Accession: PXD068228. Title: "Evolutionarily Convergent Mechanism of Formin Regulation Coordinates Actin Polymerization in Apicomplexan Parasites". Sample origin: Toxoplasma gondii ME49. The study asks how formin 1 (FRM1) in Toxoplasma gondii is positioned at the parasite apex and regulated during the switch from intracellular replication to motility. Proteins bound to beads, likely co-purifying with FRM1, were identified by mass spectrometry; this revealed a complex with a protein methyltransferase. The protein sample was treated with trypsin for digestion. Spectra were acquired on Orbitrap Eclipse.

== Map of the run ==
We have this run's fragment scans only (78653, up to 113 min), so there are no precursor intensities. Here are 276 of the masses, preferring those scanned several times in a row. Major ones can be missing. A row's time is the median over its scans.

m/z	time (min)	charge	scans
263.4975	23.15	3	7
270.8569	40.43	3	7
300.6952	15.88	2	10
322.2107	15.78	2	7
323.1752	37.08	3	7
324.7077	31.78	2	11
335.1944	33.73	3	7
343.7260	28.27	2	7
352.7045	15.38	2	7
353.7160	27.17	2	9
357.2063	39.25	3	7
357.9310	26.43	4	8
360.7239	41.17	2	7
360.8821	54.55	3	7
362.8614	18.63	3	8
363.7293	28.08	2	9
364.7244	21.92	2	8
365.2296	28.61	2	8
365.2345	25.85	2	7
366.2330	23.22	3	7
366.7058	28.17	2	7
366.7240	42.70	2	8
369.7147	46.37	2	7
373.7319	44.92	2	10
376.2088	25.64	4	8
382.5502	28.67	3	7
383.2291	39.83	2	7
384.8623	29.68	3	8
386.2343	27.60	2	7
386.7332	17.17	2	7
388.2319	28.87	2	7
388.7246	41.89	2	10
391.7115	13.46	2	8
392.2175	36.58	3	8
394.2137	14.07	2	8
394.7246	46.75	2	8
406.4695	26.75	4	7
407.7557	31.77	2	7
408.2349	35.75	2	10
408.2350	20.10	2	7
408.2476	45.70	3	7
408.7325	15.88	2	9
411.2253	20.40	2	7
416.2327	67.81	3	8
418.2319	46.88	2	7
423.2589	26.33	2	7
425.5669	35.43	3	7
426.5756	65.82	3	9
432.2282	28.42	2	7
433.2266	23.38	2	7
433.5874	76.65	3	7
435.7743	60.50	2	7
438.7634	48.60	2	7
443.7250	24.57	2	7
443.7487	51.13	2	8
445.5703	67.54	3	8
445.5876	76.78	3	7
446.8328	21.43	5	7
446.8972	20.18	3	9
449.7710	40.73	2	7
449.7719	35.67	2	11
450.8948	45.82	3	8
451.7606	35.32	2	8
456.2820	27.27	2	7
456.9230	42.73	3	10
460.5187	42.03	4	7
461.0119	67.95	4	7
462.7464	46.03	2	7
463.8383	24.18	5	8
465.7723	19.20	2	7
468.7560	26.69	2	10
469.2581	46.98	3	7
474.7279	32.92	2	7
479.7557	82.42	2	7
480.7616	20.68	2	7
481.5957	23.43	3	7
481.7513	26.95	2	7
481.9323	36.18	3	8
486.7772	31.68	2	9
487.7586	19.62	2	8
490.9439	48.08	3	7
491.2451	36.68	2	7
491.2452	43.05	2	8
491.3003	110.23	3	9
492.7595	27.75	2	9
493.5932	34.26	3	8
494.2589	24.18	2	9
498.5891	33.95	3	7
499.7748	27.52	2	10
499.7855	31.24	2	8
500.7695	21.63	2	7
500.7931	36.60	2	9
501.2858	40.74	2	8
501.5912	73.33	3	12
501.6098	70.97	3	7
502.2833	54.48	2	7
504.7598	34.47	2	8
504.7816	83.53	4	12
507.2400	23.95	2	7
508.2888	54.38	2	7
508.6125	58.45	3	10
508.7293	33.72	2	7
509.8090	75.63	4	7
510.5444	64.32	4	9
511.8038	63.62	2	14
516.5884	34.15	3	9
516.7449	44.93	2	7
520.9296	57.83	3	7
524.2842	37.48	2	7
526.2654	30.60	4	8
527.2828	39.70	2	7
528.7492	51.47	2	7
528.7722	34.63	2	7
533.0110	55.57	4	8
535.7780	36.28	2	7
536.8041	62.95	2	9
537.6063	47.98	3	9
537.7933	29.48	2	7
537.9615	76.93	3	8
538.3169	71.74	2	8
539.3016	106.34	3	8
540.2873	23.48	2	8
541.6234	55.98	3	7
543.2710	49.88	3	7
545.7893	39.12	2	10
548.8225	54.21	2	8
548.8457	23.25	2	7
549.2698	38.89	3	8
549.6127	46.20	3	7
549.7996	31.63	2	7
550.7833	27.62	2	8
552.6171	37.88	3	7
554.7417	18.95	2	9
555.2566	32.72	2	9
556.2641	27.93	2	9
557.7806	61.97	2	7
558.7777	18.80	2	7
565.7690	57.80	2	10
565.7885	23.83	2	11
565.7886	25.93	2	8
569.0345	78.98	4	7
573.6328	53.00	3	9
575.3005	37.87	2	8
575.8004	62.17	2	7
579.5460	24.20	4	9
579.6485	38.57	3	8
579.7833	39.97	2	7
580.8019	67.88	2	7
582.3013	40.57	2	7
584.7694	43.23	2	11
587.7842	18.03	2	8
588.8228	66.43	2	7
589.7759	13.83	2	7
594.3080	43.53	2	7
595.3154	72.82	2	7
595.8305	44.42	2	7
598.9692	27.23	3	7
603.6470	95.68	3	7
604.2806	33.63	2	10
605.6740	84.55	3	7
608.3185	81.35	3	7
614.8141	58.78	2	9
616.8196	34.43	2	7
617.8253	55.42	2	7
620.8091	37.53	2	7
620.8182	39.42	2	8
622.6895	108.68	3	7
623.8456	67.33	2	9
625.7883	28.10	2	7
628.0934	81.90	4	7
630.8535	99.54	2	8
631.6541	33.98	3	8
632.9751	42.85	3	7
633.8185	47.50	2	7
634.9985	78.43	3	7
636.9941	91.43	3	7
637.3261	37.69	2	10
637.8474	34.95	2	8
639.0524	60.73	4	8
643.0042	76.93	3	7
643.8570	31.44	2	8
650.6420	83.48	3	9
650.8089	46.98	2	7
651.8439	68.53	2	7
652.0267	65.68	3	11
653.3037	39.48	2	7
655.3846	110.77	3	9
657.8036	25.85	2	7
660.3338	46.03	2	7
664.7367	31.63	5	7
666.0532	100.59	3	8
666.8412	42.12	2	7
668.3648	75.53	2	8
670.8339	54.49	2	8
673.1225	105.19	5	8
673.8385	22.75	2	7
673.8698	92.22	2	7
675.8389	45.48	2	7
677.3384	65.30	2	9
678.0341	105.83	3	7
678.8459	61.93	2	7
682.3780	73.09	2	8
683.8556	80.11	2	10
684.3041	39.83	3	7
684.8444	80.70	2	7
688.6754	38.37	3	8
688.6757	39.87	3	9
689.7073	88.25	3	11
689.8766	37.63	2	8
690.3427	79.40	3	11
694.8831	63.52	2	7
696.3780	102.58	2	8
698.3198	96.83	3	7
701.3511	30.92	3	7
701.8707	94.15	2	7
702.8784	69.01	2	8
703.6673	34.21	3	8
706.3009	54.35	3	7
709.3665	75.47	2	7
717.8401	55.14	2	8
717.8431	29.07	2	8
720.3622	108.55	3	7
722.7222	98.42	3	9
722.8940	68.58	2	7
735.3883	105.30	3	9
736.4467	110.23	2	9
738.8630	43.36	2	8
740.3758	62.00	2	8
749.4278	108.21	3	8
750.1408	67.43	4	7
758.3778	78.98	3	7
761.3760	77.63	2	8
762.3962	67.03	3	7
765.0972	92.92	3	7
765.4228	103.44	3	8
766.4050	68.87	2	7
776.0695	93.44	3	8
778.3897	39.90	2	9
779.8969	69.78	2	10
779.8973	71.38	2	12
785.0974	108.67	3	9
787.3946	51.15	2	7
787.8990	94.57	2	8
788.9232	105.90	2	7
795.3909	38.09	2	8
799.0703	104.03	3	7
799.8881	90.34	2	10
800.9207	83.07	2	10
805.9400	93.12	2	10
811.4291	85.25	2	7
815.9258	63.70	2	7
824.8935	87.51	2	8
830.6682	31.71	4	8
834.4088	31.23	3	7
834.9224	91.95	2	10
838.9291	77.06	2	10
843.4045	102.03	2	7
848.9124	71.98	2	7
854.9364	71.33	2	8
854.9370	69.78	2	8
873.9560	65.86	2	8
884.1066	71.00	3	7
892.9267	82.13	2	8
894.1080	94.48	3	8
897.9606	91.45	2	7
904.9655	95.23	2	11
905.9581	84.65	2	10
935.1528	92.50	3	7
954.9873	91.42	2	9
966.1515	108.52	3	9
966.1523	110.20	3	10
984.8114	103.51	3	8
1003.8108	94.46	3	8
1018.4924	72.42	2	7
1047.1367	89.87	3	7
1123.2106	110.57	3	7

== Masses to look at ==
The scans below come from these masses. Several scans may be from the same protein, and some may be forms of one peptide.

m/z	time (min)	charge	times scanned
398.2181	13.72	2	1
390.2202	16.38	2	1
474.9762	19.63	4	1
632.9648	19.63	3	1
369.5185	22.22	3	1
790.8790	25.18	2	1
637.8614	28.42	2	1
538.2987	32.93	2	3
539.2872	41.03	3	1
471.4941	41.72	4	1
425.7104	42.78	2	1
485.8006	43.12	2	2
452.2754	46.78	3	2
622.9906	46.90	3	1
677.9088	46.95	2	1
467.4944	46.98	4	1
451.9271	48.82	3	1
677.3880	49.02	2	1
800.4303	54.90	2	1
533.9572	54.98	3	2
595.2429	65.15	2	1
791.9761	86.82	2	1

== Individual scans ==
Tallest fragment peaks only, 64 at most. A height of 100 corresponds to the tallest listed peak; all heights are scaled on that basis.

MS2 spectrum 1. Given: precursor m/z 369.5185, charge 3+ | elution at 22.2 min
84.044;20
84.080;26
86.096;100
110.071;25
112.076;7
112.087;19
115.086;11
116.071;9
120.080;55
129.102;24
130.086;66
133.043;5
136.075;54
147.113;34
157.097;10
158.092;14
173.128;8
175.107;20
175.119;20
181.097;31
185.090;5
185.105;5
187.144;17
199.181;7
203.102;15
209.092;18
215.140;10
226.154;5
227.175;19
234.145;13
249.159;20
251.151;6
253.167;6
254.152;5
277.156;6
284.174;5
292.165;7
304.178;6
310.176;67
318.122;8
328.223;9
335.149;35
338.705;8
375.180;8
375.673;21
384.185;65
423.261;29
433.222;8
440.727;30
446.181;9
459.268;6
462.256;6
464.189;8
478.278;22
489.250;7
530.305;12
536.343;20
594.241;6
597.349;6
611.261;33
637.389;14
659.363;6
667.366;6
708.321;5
Marked peaks:
84.044  Imm-E-H2O
86.096  Imm-L/I
112.087  Imm-R-NH3
120.080  Imm-F
133.043  Imm-C(cam)
158.092  y1-NH3
175.119  y1
209.092  b2-H2O
318.122  y2-NH3
335.149  y2
375.180  y5-H2O++
375.673  y5-NH3++
384.185  y5++
433.222  int. RFE
440.727  y6++
446.181  y3-H2O
464.189  y3
478.278  b4-H2O
489.250  y7++
611.261  y4
Matches:
1) EPIRFEC[Carbamidomethyl]R (very strong, 99%)

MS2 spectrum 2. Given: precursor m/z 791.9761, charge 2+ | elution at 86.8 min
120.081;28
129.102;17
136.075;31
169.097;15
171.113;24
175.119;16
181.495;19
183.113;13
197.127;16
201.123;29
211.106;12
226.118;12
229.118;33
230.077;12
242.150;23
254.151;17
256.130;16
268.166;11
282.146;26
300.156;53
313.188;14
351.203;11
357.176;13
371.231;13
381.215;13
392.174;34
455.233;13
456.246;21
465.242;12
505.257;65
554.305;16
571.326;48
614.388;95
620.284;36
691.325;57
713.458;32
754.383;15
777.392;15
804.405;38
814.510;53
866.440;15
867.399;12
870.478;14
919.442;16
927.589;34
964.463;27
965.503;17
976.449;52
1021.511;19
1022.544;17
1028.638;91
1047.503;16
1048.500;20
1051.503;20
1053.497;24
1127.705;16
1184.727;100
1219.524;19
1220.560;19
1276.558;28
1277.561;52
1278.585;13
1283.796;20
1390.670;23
Marked peaks:
129.102  y1-H2O
201.123  a2
211.106  b2-H2O
229.118  b2
256.130  int. PAS
268.166  int. VPA
282.146  b3-H2O
300.156  b3
371.231  int. GVTL
381.215  b4-H2O
456.246  b5
614.388  y6
713.458  y7
814.510  y8
927.589  y9
1028.638  y10
1127.705  y11
1184.727  y12
1283.796  y13
Matches:
1) EVAVGVTLTVPASIVK (very strong, 99%)

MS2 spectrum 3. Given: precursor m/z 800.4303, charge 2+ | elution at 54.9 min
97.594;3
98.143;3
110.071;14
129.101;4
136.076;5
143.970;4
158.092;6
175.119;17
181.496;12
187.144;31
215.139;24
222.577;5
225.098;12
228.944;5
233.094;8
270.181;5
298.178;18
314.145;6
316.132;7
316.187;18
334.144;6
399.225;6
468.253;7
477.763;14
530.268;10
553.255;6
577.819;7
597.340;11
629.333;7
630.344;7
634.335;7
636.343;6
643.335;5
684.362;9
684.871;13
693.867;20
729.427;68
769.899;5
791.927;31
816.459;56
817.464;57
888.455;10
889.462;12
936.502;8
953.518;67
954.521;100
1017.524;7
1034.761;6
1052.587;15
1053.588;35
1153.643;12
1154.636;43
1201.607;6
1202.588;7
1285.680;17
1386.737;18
Marked peaks:
110.071  Imm-H
158.092  y1-NH3
175.119  y1
187.144  a2
215.139  b2
225.098  int. HS
233.094  int. TM
298.178  b3-H2O
316.132  int. TMT-H2O
316.187  b3
334.144  int. TMT
468.253  y9-H2O++
530.268  b5-H2O
629.333  b6-H2O
684.362  y13-H2O++
729.427  y7
816.459  y8
817.464  y8 iso1
953.518  y9
1052.587  y10
1153.643  y11
Matches:
1) TLTMTVHSPGSVTLR (very strong, 99%)
Apparently also in the isolation window: VVAENAQGFSPPEVR/2 at m/z 800.41, with b3 270.181, b4 399.225, y5 597.340, y8 888.455

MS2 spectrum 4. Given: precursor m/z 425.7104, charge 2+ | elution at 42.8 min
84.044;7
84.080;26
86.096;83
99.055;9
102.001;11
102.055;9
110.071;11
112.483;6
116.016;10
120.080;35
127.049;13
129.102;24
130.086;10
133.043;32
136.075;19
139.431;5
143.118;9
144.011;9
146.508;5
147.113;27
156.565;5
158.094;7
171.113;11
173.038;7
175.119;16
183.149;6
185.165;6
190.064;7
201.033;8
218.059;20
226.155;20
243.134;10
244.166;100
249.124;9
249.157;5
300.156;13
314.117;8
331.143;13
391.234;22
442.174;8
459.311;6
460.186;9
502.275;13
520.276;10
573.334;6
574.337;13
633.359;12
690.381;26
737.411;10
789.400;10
Marked peaks:
84.044  Imm-E-H2O
84.080  Imm-K-NH3
86.096  Imm-L/I
102.055  Imm-E
120.080  Imm-F
129.102  y1-H2O
130.086  y1-NH3
133.043  a1
143.118  int. GL-CO
147.113  y1
171.113  int. GL
190.064  a2
218.059  b2
226.155  y2-H2O
243.134  int. LE
244.166  y2
300.156  int. GLE
331.143  b3
391.234  y3
442.174  b4-H2O
460.186  b4
520.276  y4
633.359  y5
690.381  y6
Matches:
1) C[Carbamidomethyl]GLEFPK (very strong, 99%)

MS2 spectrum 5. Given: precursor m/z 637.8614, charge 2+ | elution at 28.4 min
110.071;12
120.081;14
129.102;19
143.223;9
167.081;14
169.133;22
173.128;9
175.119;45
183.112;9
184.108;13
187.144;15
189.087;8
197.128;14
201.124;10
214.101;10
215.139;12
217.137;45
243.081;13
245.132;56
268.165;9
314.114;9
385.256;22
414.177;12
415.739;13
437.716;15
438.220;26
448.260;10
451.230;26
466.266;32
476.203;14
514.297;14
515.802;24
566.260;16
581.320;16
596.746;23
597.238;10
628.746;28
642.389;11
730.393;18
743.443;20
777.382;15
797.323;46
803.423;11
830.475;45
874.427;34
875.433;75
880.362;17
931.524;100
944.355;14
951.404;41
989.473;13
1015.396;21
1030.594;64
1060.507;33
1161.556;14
Marked peaks:
173.128  int. VT-CO
175.119  y1
183.112  int. VT-H2O
189.087  int. TS
201.124  int. VT
217.137  a2
245.132  b2
385.256  y3
415.739  y7++
466.266  y8++
514.297  y4
515.802  y9++
581.320  y10++
642.389  y5
743.443  y6
830.475  y7
931.524  y8
1030.594  y9
Matches:
1) LMVTSTKEPIR (very strong, 99%)

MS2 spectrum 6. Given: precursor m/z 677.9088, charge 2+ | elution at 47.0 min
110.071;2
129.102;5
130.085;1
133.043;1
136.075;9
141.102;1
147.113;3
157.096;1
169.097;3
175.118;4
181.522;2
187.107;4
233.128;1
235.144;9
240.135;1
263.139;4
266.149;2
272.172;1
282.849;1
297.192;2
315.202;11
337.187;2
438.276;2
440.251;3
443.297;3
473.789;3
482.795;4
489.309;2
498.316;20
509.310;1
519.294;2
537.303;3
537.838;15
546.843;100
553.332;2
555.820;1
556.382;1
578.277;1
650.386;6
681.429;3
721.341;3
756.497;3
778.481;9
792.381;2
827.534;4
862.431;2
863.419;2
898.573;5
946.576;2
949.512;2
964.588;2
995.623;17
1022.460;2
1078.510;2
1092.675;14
Marked peaks:
129.102  y1-H2O
130.085  y1-NH3
136.075  Imm-Y
141.102  int. PA-CO
147.113  y1
169.097  int. PA
235.144  a2
240.135  int. PAA
263.139  b2
266.149  int. PPA
297.192  y3-H2O
315.202  y3
337.187  int. PPAA
440.251  int. PAASL
443.297  y4
489.309  y10-H2O++
498.316  y10++
537.303  int. PPAASL
537.838  y11-H2O++
546.843  y11++
553.332  int. PAASLI
556.382  y5
756.497  y7
827.534  y8
898.573  y9
995.623  y10
1092.675  y11
Matches:
1) VYPPAASLIKPAK (very strong, 99%)
Apparently also in the isolation window: LYSQAAPC[Carbamidomethyl]AAFR/2 at m/z 677.83, with y1 175.118, y6 721.341, y7 792.381, y8 863.419, y10 1078.510

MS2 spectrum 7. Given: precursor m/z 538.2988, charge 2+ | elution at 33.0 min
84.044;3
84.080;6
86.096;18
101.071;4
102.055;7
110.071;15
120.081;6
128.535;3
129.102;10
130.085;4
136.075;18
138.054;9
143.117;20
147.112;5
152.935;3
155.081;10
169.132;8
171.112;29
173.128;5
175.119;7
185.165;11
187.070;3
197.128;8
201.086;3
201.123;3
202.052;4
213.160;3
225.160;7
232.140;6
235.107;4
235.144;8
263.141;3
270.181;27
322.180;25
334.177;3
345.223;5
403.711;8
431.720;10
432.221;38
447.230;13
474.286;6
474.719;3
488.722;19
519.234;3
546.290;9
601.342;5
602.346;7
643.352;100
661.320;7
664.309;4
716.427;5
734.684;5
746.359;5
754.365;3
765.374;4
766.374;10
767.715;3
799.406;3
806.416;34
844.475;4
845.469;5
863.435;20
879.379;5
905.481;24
Marked peaks:
136.075  Imm-Y
143.117  a2
169.132  int. PV-CO
171.112  b2
175.119  y1
197.128  int. PV
232.140  y2
235.144  int. VY-CO
263.141  int. VY
270.181  b3
322.180  y7++
403.711  y8++
447.230  y5
643.352  y7
806.416  y8
905.481  y9
Matches:
1) AVVYPVSAGGR (very strong, 99%)

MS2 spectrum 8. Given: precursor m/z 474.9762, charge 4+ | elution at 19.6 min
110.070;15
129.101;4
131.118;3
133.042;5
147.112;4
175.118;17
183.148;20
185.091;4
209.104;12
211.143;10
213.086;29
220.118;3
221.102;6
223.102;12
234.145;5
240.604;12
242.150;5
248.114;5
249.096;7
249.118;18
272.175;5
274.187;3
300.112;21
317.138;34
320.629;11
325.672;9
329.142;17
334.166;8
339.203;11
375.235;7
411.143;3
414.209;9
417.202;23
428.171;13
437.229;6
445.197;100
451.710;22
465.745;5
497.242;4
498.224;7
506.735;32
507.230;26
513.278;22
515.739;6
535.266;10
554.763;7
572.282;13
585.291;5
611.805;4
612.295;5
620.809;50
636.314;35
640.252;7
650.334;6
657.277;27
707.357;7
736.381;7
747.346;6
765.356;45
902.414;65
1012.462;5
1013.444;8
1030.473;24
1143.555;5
Marked peaks:
110.070  Imm-H
133.042  a1
175.118  y1
183.148  int. PL-CO
185.091  int. PD-CO
211.143  int. PL
213.086  int. PD
223.102  b3++
242.150  int. LQ
274.187  y2
300.112  b2-NH3
317.138  b2
320.629  b5-NH3++
329.142  b5++
339.203  int. PLQ
375.235  y3
414.209  y10+++
417.202  a3
428.171  b3-NH3
445.197  b3
451.710  y7++
506.735  y8-H2O++
507.230  y8-NH3++
515.739  y8++
535.266  y4
572.282  y9++
611.805  y10-H2O++
612.295  y10-NH3++
620.809  y10++
636.314  y5
640.252  b5-NH3
657.277  b5
747.346  y6-H2O
765.356  y6
902.414  y7
1012.462  y8-H2O
1013.444  y8-NH3
1030.473  y8
1143.555  y9
Matches:
1) C[Carbamidomethyl]RQPDPLQHETC[Carbamidomethyl]TVR (very strong, 99%)

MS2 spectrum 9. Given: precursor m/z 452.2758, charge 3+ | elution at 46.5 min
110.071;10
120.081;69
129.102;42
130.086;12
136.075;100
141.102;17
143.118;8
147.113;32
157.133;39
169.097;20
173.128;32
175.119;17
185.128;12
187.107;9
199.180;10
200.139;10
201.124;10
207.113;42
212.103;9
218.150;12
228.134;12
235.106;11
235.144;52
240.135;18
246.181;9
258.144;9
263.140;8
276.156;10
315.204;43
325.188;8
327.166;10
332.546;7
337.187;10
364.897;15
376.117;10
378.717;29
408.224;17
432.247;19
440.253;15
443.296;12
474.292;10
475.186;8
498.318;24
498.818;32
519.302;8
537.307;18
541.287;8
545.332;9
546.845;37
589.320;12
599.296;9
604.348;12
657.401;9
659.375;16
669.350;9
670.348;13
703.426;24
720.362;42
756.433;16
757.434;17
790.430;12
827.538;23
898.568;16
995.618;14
Same neutral mass as scan 6, at another charge and at about the same time. The peaks in common include scan 6's y1, y3, y4, y8, y9, y10, y10++ and y11++.
Marked peaks:
129.102  y1-H2O
130.086  y1-NH3
136.075  Imm-Y
147.113  y1
200.139  y2-H2O
201.124  y2-NH3
218.150  y2
235.144  a2
240.135  int. PAA
263.140  b2
315.204  y3
327.166  int. PAAS
332.546  y10+++
337.187  int. PPAA
364.897  y11+++
440.253  int. PAASL
443.296  y4
498.318  y10++
537.307  int. PPAASL
546.845  y11++
827.538  y8
898.568  y9
995.618  y10
Matches:
1) VYPPAASLIKPAK (very strong, 99%)

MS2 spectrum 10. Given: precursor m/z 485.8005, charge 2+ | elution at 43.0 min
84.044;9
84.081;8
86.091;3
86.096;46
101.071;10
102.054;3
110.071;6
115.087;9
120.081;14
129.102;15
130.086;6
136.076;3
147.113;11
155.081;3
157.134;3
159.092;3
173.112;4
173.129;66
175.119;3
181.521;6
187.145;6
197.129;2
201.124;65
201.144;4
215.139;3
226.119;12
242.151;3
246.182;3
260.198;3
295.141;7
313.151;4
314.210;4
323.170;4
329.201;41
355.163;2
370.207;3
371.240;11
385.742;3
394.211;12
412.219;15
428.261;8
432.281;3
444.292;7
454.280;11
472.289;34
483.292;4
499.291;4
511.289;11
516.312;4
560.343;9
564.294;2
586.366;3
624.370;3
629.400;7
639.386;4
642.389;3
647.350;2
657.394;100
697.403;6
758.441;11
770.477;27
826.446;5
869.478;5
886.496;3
Marked peaks:
84.081  Imm-K-NH3
86.096  Imm-L/I
129.102  y1-H2O
130.086  y1-NH3
147.113  y1
155.081  int. PG
173.129  a2
201.124  b2
226.119  int. PGA
246.182  y2
313.151  int. PGAS
314.210  b3
329.201  y7++
385.742  y8++
412.219  int. PGASV
432.281  y4
511.289  int. PGASVV
560.343  y6
639.386  y7-H2O
657.394  y7
770.477  y8
Matches:
1) TVIPGASVVK (very strong, 99%)
Apparently also in the isolation window: RTLTPQELQQLK/3 at m/z 485.62, with y2 260.198, b3 371.240, b4 472.289, y4 516.312, y5 629.400, b6 697.403, y6 758.441, b7 826.446, y7 886.496

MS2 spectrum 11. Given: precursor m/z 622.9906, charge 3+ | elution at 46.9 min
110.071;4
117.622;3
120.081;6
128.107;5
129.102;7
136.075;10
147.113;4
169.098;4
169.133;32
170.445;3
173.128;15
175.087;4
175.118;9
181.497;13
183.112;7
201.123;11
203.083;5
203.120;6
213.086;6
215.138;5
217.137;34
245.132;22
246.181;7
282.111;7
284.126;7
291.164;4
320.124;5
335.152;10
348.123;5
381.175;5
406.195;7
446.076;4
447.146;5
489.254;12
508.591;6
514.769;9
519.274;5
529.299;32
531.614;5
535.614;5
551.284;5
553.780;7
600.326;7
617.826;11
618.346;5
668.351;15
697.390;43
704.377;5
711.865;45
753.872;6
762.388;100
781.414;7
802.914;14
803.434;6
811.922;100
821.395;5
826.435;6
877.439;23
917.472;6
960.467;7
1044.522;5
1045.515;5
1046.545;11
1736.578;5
Compared with scan 5, the neutral mass is about 592.24 Da heavier. Shared peaks include that scan's b2 and y1. Moved by the same mass, divided by the ion's charge: that scan's y7++ to 711.865 (y11++ here), y8++ to 762.388 (y12++ here), y9++ to 811.922 (y13++ here), y10++ to 877.439 (y14++ here).
Marked peaks:
120.081  Imm-F
173.128  int. VT-CO
175.118  y1
183.112  int. VT-H2O
201.123  int. VT
217.137  a2
245.132  b2
335.152  y2
489.254  y7++
508.591  y12+++
553.780  y8++
617.826  y9++
668.351  y10++
711.865  y11++
753.872  y12-NH3++
762.388  y12++
802.914  y13-H2O++
811.922  y13++
877.439  y14++
960.467  y7-NH3
Matches:
1) LMVTSTKEPIRFEC[Carbamidomethyl]R (very strong, 99%)

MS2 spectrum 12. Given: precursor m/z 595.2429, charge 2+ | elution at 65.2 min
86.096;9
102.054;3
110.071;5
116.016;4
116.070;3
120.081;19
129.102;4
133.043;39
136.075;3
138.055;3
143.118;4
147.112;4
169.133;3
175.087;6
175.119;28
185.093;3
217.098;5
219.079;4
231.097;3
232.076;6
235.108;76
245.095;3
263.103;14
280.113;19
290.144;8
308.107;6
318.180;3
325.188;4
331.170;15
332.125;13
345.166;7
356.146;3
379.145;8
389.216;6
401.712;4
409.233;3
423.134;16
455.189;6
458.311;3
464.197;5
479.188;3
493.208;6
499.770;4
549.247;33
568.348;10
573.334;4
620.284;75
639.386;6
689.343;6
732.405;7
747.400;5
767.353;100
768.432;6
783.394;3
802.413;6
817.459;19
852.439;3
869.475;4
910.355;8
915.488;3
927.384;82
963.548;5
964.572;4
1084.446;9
Marked peaks:
120.081  Imm-F
133.043  Imm-C(cam)
175.119  y1
232.076  int. AC[Carbamidomethyl]
235.108  a2
245.095  b2-H2O
263.103  b2
280.113  int. FC[Carbamidomethyl]-CO
290.144  y2
308.107  int. FC[Carbamidomethyl]
379.145  int. C[Carbamidomethyl]FA
389.216  y3
423.134  b3
455.189  y7-H2O++
464.197  y7++
549.247  y4
620.284  y5
767.353  y6
910.355  y7-NH3
927.384  y7
Matches:
1) DFC[Carbamidomethyl]FAC[Carbamidomethyl]VDR (very strong, 99%)

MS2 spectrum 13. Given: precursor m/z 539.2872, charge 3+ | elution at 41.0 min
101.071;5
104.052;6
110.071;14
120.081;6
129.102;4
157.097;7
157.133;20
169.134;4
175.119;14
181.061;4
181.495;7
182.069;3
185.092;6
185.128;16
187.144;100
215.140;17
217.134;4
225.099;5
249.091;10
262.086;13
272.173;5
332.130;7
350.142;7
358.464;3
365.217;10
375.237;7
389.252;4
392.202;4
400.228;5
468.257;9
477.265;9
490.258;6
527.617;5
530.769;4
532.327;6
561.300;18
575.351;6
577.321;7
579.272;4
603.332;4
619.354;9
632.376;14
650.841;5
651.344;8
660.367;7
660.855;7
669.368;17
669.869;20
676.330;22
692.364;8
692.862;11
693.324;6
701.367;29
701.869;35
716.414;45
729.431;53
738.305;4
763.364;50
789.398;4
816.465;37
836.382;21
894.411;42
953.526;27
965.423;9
Compared with scan 3, this peptide measures about 15.99 Da heavier. Shared peaks include that scan's b2, y1, y7, y8 and y9.
Marked peaks:
104.052  Imm-M
110.071  Imm-H
157.097  int. SP-CO
175.119  y1
185.092  int. SP
187.144  a2
215.140  b2
225.099  int. HS
249.091  int. TM[Oxidation]
332.130  int. TM[Oxidation]T-H2O
350.142  int. TM[Oxidation]T
365.217  y7++
389.252  y3
468.257  y9-H2O++
477.265  y9++
575.351  y5
577.321  y11++
632.376  y6
650.841  y12++
669.368  y13-CH4SO++
669.869  y13-CH4SO++ iso1
692.364  y13-H2O++
692.862  y13-H2O++ iso1
701.367  y13++
701.869  y13++ iso1
729.431  y7
816.465  y8
953.526  y9
Matches:
1) TLTM[Oxidation]TVHSPGSVTLR (very strong, 99%)

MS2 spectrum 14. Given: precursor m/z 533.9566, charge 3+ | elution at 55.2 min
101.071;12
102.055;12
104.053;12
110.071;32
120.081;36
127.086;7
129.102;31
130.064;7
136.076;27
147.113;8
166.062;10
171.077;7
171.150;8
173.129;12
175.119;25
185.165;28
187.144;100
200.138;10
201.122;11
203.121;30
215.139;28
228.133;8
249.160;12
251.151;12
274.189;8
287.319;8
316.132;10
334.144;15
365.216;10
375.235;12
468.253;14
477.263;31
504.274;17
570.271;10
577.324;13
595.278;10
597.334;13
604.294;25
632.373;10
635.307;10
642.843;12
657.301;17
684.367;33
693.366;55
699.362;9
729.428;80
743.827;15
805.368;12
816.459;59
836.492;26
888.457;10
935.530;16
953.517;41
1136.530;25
The same neutral mass as scan 3, in a different charge state and at about the same time. Recurring here: scan 3's b2, y1, y7, y8 and y9.
Marked peaks:
104.053  Imm-M
110.071  Imm-H
173.129  int. TV-CO
175.119  y1
187.144  a2
201.122  int. TV
215.139  b2
316.132  int. TMT-H2O
334.144  int. TMT
365.216  y7++
468.253  y9-H2O++
477.263  y9++
577.324  y11++
632.373  y6
642.843  y12++
684.367  y13-H2O++
693.366  y13++
729.428  y7
816.459  y8
953.517  y9
Matches:
1) TLTMTVHSPGSVTLR (very strong, 99%)

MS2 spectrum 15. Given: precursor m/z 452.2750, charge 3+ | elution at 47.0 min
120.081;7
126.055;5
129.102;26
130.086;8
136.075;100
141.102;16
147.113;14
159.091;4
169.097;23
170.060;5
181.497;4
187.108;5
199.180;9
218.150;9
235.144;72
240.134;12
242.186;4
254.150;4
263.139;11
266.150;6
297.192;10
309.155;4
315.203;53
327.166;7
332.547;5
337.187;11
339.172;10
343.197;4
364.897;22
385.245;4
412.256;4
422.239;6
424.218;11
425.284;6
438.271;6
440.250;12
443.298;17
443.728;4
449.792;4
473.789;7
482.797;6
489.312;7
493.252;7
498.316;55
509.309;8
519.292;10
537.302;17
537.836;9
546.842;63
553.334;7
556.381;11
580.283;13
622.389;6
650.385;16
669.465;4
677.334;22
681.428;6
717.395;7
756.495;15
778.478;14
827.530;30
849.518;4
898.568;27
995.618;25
Same neutral mass as scan 6, at another charge and at about the same time. The peaks in common include that scan's y4, y5, y7, y8, y9, y10, y10++ and y11++.
Marked peaks:
129.102  y1-H2O
130.086  y1-NH3
136.075  Imm-Y
141.102  int. PA-CO
147.113  y1
169.097  int. PA
218.150  y2
235.144  a2
240.134  int. PAA
242.186  int. IK
263.139  b2
266.150  int. PPA
297.192  y3-H2O
315.203  y3
327.166  int. PAAS
332.547  y10+++
337.187  int. PPAA
343.197  int. AASL
364.897  y11+++
385.245  int. ASLI
424.218  int. PPAAS
425.284  y4-H2O
440.250  int. PAASL
443.298  y4
449.792  y9++
489.312  y10-H2O++
498.316  y10++
537.302  int. PPAASL
537.836  y11-H2O++
546.842  y11++
553.334  int. PAASLI
556.381  y5
669.465  y6
756.495  y7
827.530  y8
898.568  y9
995.618  y10
Matches:
1) VYPPAASLIKPAK (very strong, 99%)

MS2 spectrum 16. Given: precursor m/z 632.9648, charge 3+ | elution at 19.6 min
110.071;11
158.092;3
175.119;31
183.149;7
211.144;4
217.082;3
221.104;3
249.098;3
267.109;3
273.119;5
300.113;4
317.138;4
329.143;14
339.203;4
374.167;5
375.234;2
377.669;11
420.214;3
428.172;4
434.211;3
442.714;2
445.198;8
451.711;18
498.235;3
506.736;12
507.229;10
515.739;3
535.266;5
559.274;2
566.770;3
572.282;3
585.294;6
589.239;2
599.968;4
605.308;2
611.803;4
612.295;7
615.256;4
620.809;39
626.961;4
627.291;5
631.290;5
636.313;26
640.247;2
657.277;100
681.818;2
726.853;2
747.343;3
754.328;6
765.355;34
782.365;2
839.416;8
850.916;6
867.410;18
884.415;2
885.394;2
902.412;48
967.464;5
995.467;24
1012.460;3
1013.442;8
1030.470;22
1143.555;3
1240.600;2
The same neutral mass as scan 8, at another charge and at about the same time. Recurring here: scan 8's y6, y7, y7++, y8, y8++, y9, y9++ and y10++.
Marked peaks:
110.071  Imm-H
158.092  y1-NH3
175.119  y1
183.149  int. PL-CO
211.144  int. PL
249.098  int. HE-H2O
267.109  int. HE
300.113  b2-NH3
317.138  b2
329.143  b5++
339.203  int. PLQ
375.234  y3
377.669  b6++
428.172  b3-NH3
434.211  b7++
445.198  b3
451.711  y7++
498.235  b8++
506.736  y8-H2O++
507.229  y8-NH3++
515.739  y8++
535.266  y4
566.770  b9++
572.282  y9++
611.803  y10-H2O++
612.295  y10-NH3++
620.809  y10++
626.961  precursor-H2O+++
627.291  precursor-NH3+++
631.290  b10++
636.313  y5
640.247  b5-NH3
657.277  b5
681.818  b11++
726.853  y12++
747.343  y6-H2O
754.328  b6
765.355  y6
782.365  y13-NH3++
839.416  a7
867.410  b7
885.394  y7-NH3
902.412  y7
995.467  b8
1012.460  y8-H2O
1013.442  y8-NH3
1030.470  y8
1143.555  y9
1240.600  y10
Matches:
1) C[Carbamidomethyl]RQPDPLQHETC[Carbamidomethyl]TVR (very strong, 99%)

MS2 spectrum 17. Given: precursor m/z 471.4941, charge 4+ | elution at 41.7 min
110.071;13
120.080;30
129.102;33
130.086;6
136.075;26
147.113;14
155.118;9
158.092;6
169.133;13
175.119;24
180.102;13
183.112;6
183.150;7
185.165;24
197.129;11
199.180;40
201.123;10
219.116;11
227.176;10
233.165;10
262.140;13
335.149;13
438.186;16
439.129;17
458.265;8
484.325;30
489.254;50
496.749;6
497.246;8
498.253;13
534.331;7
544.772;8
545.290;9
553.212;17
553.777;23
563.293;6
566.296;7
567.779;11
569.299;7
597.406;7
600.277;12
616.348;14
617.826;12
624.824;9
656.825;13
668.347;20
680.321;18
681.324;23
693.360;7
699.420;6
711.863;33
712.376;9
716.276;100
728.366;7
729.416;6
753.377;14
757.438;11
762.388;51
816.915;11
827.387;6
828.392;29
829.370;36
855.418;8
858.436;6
Relative to scan 11, the neutral mass is about 16.00 Da heavier. Shared peaks include that scan's y1, y2, y7++, y8++, y9++, y10++, y11++ and y12++.
Marked peaks:
120.080  Imm-F
158.092  y1-NH3
175.119  y1
197.129  b2-CH4SO
335.149  y2
489.254  y7++
544.772  y8-H2O++
553.777  y8++
617.826  y9++
668.347  y10++
711.863  y11++
753.377  y12-H2O++
762.388  y12++
Matches:
1) LM[Oxidation]VTSTKEPIRFEC[Carbamidomethyl]R (very strong, 99%)

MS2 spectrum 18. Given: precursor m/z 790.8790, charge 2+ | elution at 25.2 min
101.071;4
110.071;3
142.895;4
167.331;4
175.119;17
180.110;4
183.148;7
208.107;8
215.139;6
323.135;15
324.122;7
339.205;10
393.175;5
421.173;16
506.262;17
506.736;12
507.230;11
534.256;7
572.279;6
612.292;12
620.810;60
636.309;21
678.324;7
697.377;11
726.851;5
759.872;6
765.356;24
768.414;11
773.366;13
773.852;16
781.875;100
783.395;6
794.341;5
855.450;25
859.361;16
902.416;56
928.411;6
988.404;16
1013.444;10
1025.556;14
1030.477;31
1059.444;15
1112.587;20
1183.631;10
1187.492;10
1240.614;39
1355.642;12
Compared with scan 16, the neutral mass is about 316.13 Da lighter. Recurring here: that scan's y5, y6, y7, y8, y9++, y10, y10++ and y12++.
Marked peaks:
101.071  a1
110.071  Imm-H
175.119  y1
208.107  b2-H2O
323.135  b3-H2O
324.122  b3-NH3
339.205  int. PLQ
421.173  b4-NH3
506.736  y8-H2O++
507.230  y8-NH3++
534.256  b5-NH3
572.279  y9++
612.292  y10-NH3++
620.810  y10++
636.309  y5
678.324  y11++
726.851  y12++
765.356  y6
781.875  precursor-H2O++
902.416  y7
928.411  b8-NH3
1013.444  y8-NH3
1030.477  y8
1240.614  y10
1355.642  y11
Matches:
1) QPDPLQHETC[Carbamidomethyl]TVR (very strong, 99%)

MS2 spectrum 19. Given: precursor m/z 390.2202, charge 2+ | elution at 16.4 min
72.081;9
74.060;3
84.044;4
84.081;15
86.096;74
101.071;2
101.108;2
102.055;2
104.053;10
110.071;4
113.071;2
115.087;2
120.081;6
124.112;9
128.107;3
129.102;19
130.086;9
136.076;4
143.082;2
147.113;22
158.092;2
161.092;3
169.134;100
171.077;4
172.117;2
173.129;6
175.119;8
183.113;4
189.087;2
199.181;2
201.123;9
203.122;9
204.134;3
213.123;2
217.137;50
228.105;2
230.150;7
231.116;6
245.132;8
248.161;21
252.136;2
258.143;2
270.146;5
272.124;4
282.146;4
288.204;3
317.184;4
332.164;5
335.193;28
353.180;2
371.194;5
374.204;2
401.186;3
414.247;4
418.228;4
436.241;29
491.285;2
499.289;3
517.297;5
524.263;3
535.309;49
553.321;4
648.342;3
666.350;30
Compared with scan 5, this peptide measures about 495.28 Da lighter. The peaks in common include scan 5's b2. Shifted by that mass: that scan's y6 to 248.161 (y2 here), y7 to 335.193 (y3 here), y8 to 436.241 (y4 here), y9 to 535.309 (y5 here).
Marked peaks:
72.081  Imm-V
74.060  Imm-T
84.081  Imm-K-NH3
86.096  Imm-L/I
101.108  Imm-K
104.053  Imm-M
129.102  y1-H2O
130.086  y1-NH3
147.113  y1
161.092  int. TS-CO
171.077  int. TS-H2O
173.129  int. VT-CO
183.113  int. VT-H2O
189.087  int. TS
201.123  int. VT
203.122  int. MV-CO
217.137  a2
230.150  y2-H2O
231.116  int. MV
245.132  b2
248.161  y2
317.184  y3-H2O
332.164  int. MVT
335.193  y3
418.228  y4-H2O
436.241  y4
517.297  y5-H2O
535.309  y5
648.342  y6-H2O
666.350  y6
Matches:
1) LMVTSTK (very strong, 99%)

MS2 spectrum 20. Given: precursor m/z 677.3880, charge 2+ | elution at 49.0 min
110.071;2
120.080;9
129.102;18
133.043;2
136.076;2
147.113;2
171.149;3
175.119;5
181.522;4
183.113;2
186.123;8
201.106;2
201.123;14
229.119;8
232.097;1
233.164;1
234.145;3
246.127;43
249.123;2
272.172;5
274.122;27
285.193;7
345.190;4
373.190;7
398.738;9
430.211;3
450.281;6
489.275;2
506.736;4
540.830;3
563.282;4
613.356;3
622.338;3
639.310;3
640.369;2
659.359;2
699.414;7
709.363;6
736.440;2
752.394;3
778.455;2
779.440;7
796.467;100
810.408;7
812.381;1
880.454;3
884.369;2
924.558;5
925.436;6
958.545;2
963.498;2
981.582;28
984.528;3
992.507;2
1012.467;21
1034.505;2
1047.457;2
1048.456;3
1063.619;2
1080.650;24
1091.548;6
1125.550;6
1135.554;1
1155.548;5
Marked peaks:
133.043  a1
175.119  y1
183.113  int. LS-H2O
186.123  int. GK
201.123  int. LS
246.127  a2
274.122  b2
285.193  int. VGK
373.190  b3
398.738  y7++
430.211  b4
489.275  y4
540.830  y10++
699.414  y6
778.455  y7-H2O
779.440  y7-NH3
796.467  y7
924.558  y8
981.582  y9
1063.619  y10-NH3
1080.650  y10
Matches:
1) C[Carbamidomethyl]IVGKPPLSLNR (very strong, 99%)

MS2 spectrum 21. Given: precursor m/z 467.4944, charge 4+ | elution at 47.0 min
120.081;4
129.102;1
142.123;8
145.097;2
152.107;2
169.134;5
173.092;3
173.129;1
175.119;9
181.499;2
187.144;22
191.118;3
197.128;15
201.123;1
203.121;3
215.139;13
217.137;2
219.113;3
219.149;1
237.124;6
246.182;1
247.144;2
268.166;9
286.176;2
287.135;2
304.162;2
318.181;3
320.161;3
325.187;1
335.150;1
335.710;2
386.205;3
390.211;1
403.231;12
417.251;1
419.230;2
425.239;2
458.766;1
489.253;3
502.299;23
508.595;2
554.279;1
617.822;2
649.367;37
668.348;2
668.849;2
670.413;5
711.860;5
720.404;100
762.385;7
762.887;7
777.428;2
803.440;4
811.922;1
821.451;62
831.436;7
The same neutral mass as scan 11, at another charge and at about the same time. Shared peaks include scan 11's y2, y7++, y9++, y10++, y11++, y12++, y12+++ and y13++.
Marked peaks:
120.081  Imm-F
175.119  y1
217.137  a2
335.150  y2
489.253  y7++
508.595  y12+++
617.822  y9++
668.348  y10++
668.849  y10++ iso1
711.860  y11++
762.385  y12++
762.887  y12++ iso1
811.922  y13++
Matches:
1) LMVTSTKEPIRFEC[Carbamidomethyl]R (strong, 90%)

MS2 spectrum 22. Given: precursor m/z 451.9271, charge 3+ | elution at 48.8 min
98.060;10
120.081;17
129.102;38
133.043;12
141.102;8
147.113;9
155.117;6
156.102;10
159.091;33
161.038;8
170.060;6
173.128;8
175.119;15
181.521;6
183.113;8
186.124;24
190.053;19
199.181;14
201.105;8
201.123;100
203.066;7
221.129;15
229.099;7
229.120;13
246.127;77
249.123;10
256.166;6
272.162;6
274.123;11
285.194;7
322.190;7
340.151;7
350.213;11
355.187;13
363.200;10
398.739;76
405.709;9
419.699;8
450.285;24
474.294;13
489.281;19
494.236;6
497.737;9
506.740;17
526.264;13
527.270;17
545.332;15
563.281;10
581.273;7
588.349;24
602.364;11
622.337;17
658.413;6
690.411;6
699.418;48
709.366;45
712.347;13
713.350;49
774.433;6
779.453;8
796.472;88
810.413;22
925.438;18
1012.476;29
The same neutral mass as scan 20, at another charge and at about the same time. Recurring here: scan 20's b2, y1, y4, y6, y7 and y7++.
Marked peaks:
133.043  a1
175.119  y1
246.127  a2
274.123  b2
285.194  int. VGK
350.213  y6++
398.739  y7++
489.281  y4
602.364  y5
699.418  y6
796.472  y7
Matches:
1) C[Carbamidomethyl]IVGKPPLSLNR (very strong, 99%)

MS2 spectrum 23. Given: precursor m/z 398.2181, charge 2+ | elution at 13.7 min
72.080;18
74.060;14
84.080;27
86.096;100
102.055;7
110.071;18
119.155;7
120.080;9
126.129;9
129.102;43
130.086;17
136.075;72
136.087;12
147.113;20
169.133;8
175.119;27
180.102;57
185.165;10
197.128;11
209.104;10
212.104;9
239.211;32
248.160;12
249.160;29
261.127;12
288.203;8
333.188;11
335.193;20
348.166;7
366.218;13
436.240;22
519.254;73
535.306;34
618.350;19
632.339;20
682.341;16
Against scan 19, this peptide measures about 16.00 Da heavier. Shared peaks include that scan's y1, y2, y3, y4 and y5. Moved by the same mass: that scan's b2 to 261.127, y6 to 682.341.
Marked peaks:
72.080  Imm-V
74.060  Imm-T
84.080  Imm-K-NH3
86.096  Imm-L/I
129.102  y1-H2O
130.086  y1-NH3
147.113  y1
197.128  b2-CH4SO
248.160  y2
261.127  b2
335.193  y3
366.218  precursor-CH4SO++
436.240  y4
535.306  y5
682.341  y6
Matches:
1) LM[Oxidation]VTSTK (very strong, 99%)

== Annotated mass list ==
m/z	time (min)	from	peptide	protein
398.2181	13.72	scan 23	LM[Oxidation]VTSTK	SRS44
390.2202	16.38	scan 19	LMVTSTK	SRS44
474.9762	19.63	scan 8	C[Carbamidomethyl]RQPDPLQHETC[Carbamidomethyl]TVR	SRS44
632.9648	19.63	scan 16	C[Carbamidomethyl]RQPDPLQHETC[Carbamidomethyl]TVR	SRS44
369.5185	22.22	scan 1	EPIRFEC[Carbamidomethyl]R	SRS44
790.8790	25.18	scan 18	QPDPLQHETC[Carbamidomethyl]TVR	SRS44
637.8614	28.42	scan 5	LMVTSTKEPIR	SRS44
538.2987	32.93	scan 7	AVVYPVSAGGR	SRS44
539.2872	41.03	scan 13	TLTM[Oxidation]TVHSPGSVTLR	SRS44
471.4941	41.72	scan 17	LM[Oxidation]VTSTKEPIRFEC[Carbamidomethyl]R	SRS44
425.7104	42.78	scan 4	C[Carbamidomethyl]GLEFPK	SRS44
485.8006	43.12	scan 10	TVIPGASVVK	SRS44
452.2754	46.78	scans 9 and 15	VYPPAASLIKPAK	SRS44
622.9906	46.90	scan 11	LMVTSTKEPIRFEC[Carbamidomethyl]R	SRS44
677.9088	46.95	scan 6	VYPPAASLIKPAK	SRS44
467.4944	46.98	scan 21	LMVTSTKEPIRFEC[Carbamidomethyl]R	SRS44
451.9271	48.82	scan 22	C[Carbamidomethyl]IVGKPPLSLNR	SRS44
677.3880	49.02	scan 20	C[Carbamidomethyl]IVGKPPLSLNR	SRS44
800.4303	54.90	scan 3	TLTMTVHSPGSVTLR	SRS44
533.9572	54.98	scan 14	TLTMTVHSPGSVTLR	SRS44
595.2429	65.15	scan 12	DFC[Carbamidomethyl]FAC[Carbamidomethyl]VDR	SRS44
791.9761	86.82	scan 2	EVAVGVTLTVPASIVK	SRS44

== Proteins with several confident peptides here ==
- Scans 1, 2, 3, 4, 5, 6, 7, 8, 9, 10, 11, 12, 13, 14, 15, 16, 17, 18, 19, 20, 21, 22 and 23: 14 peptides of SAG-related sequence SRS44 (SRS44, S8EZL1). These scans cover residues 1872-1886, 1891-1926, 1961-1969, 2000-2021, 2049-2058, 2068-2083 and 2090-2104 of its 2451 residues.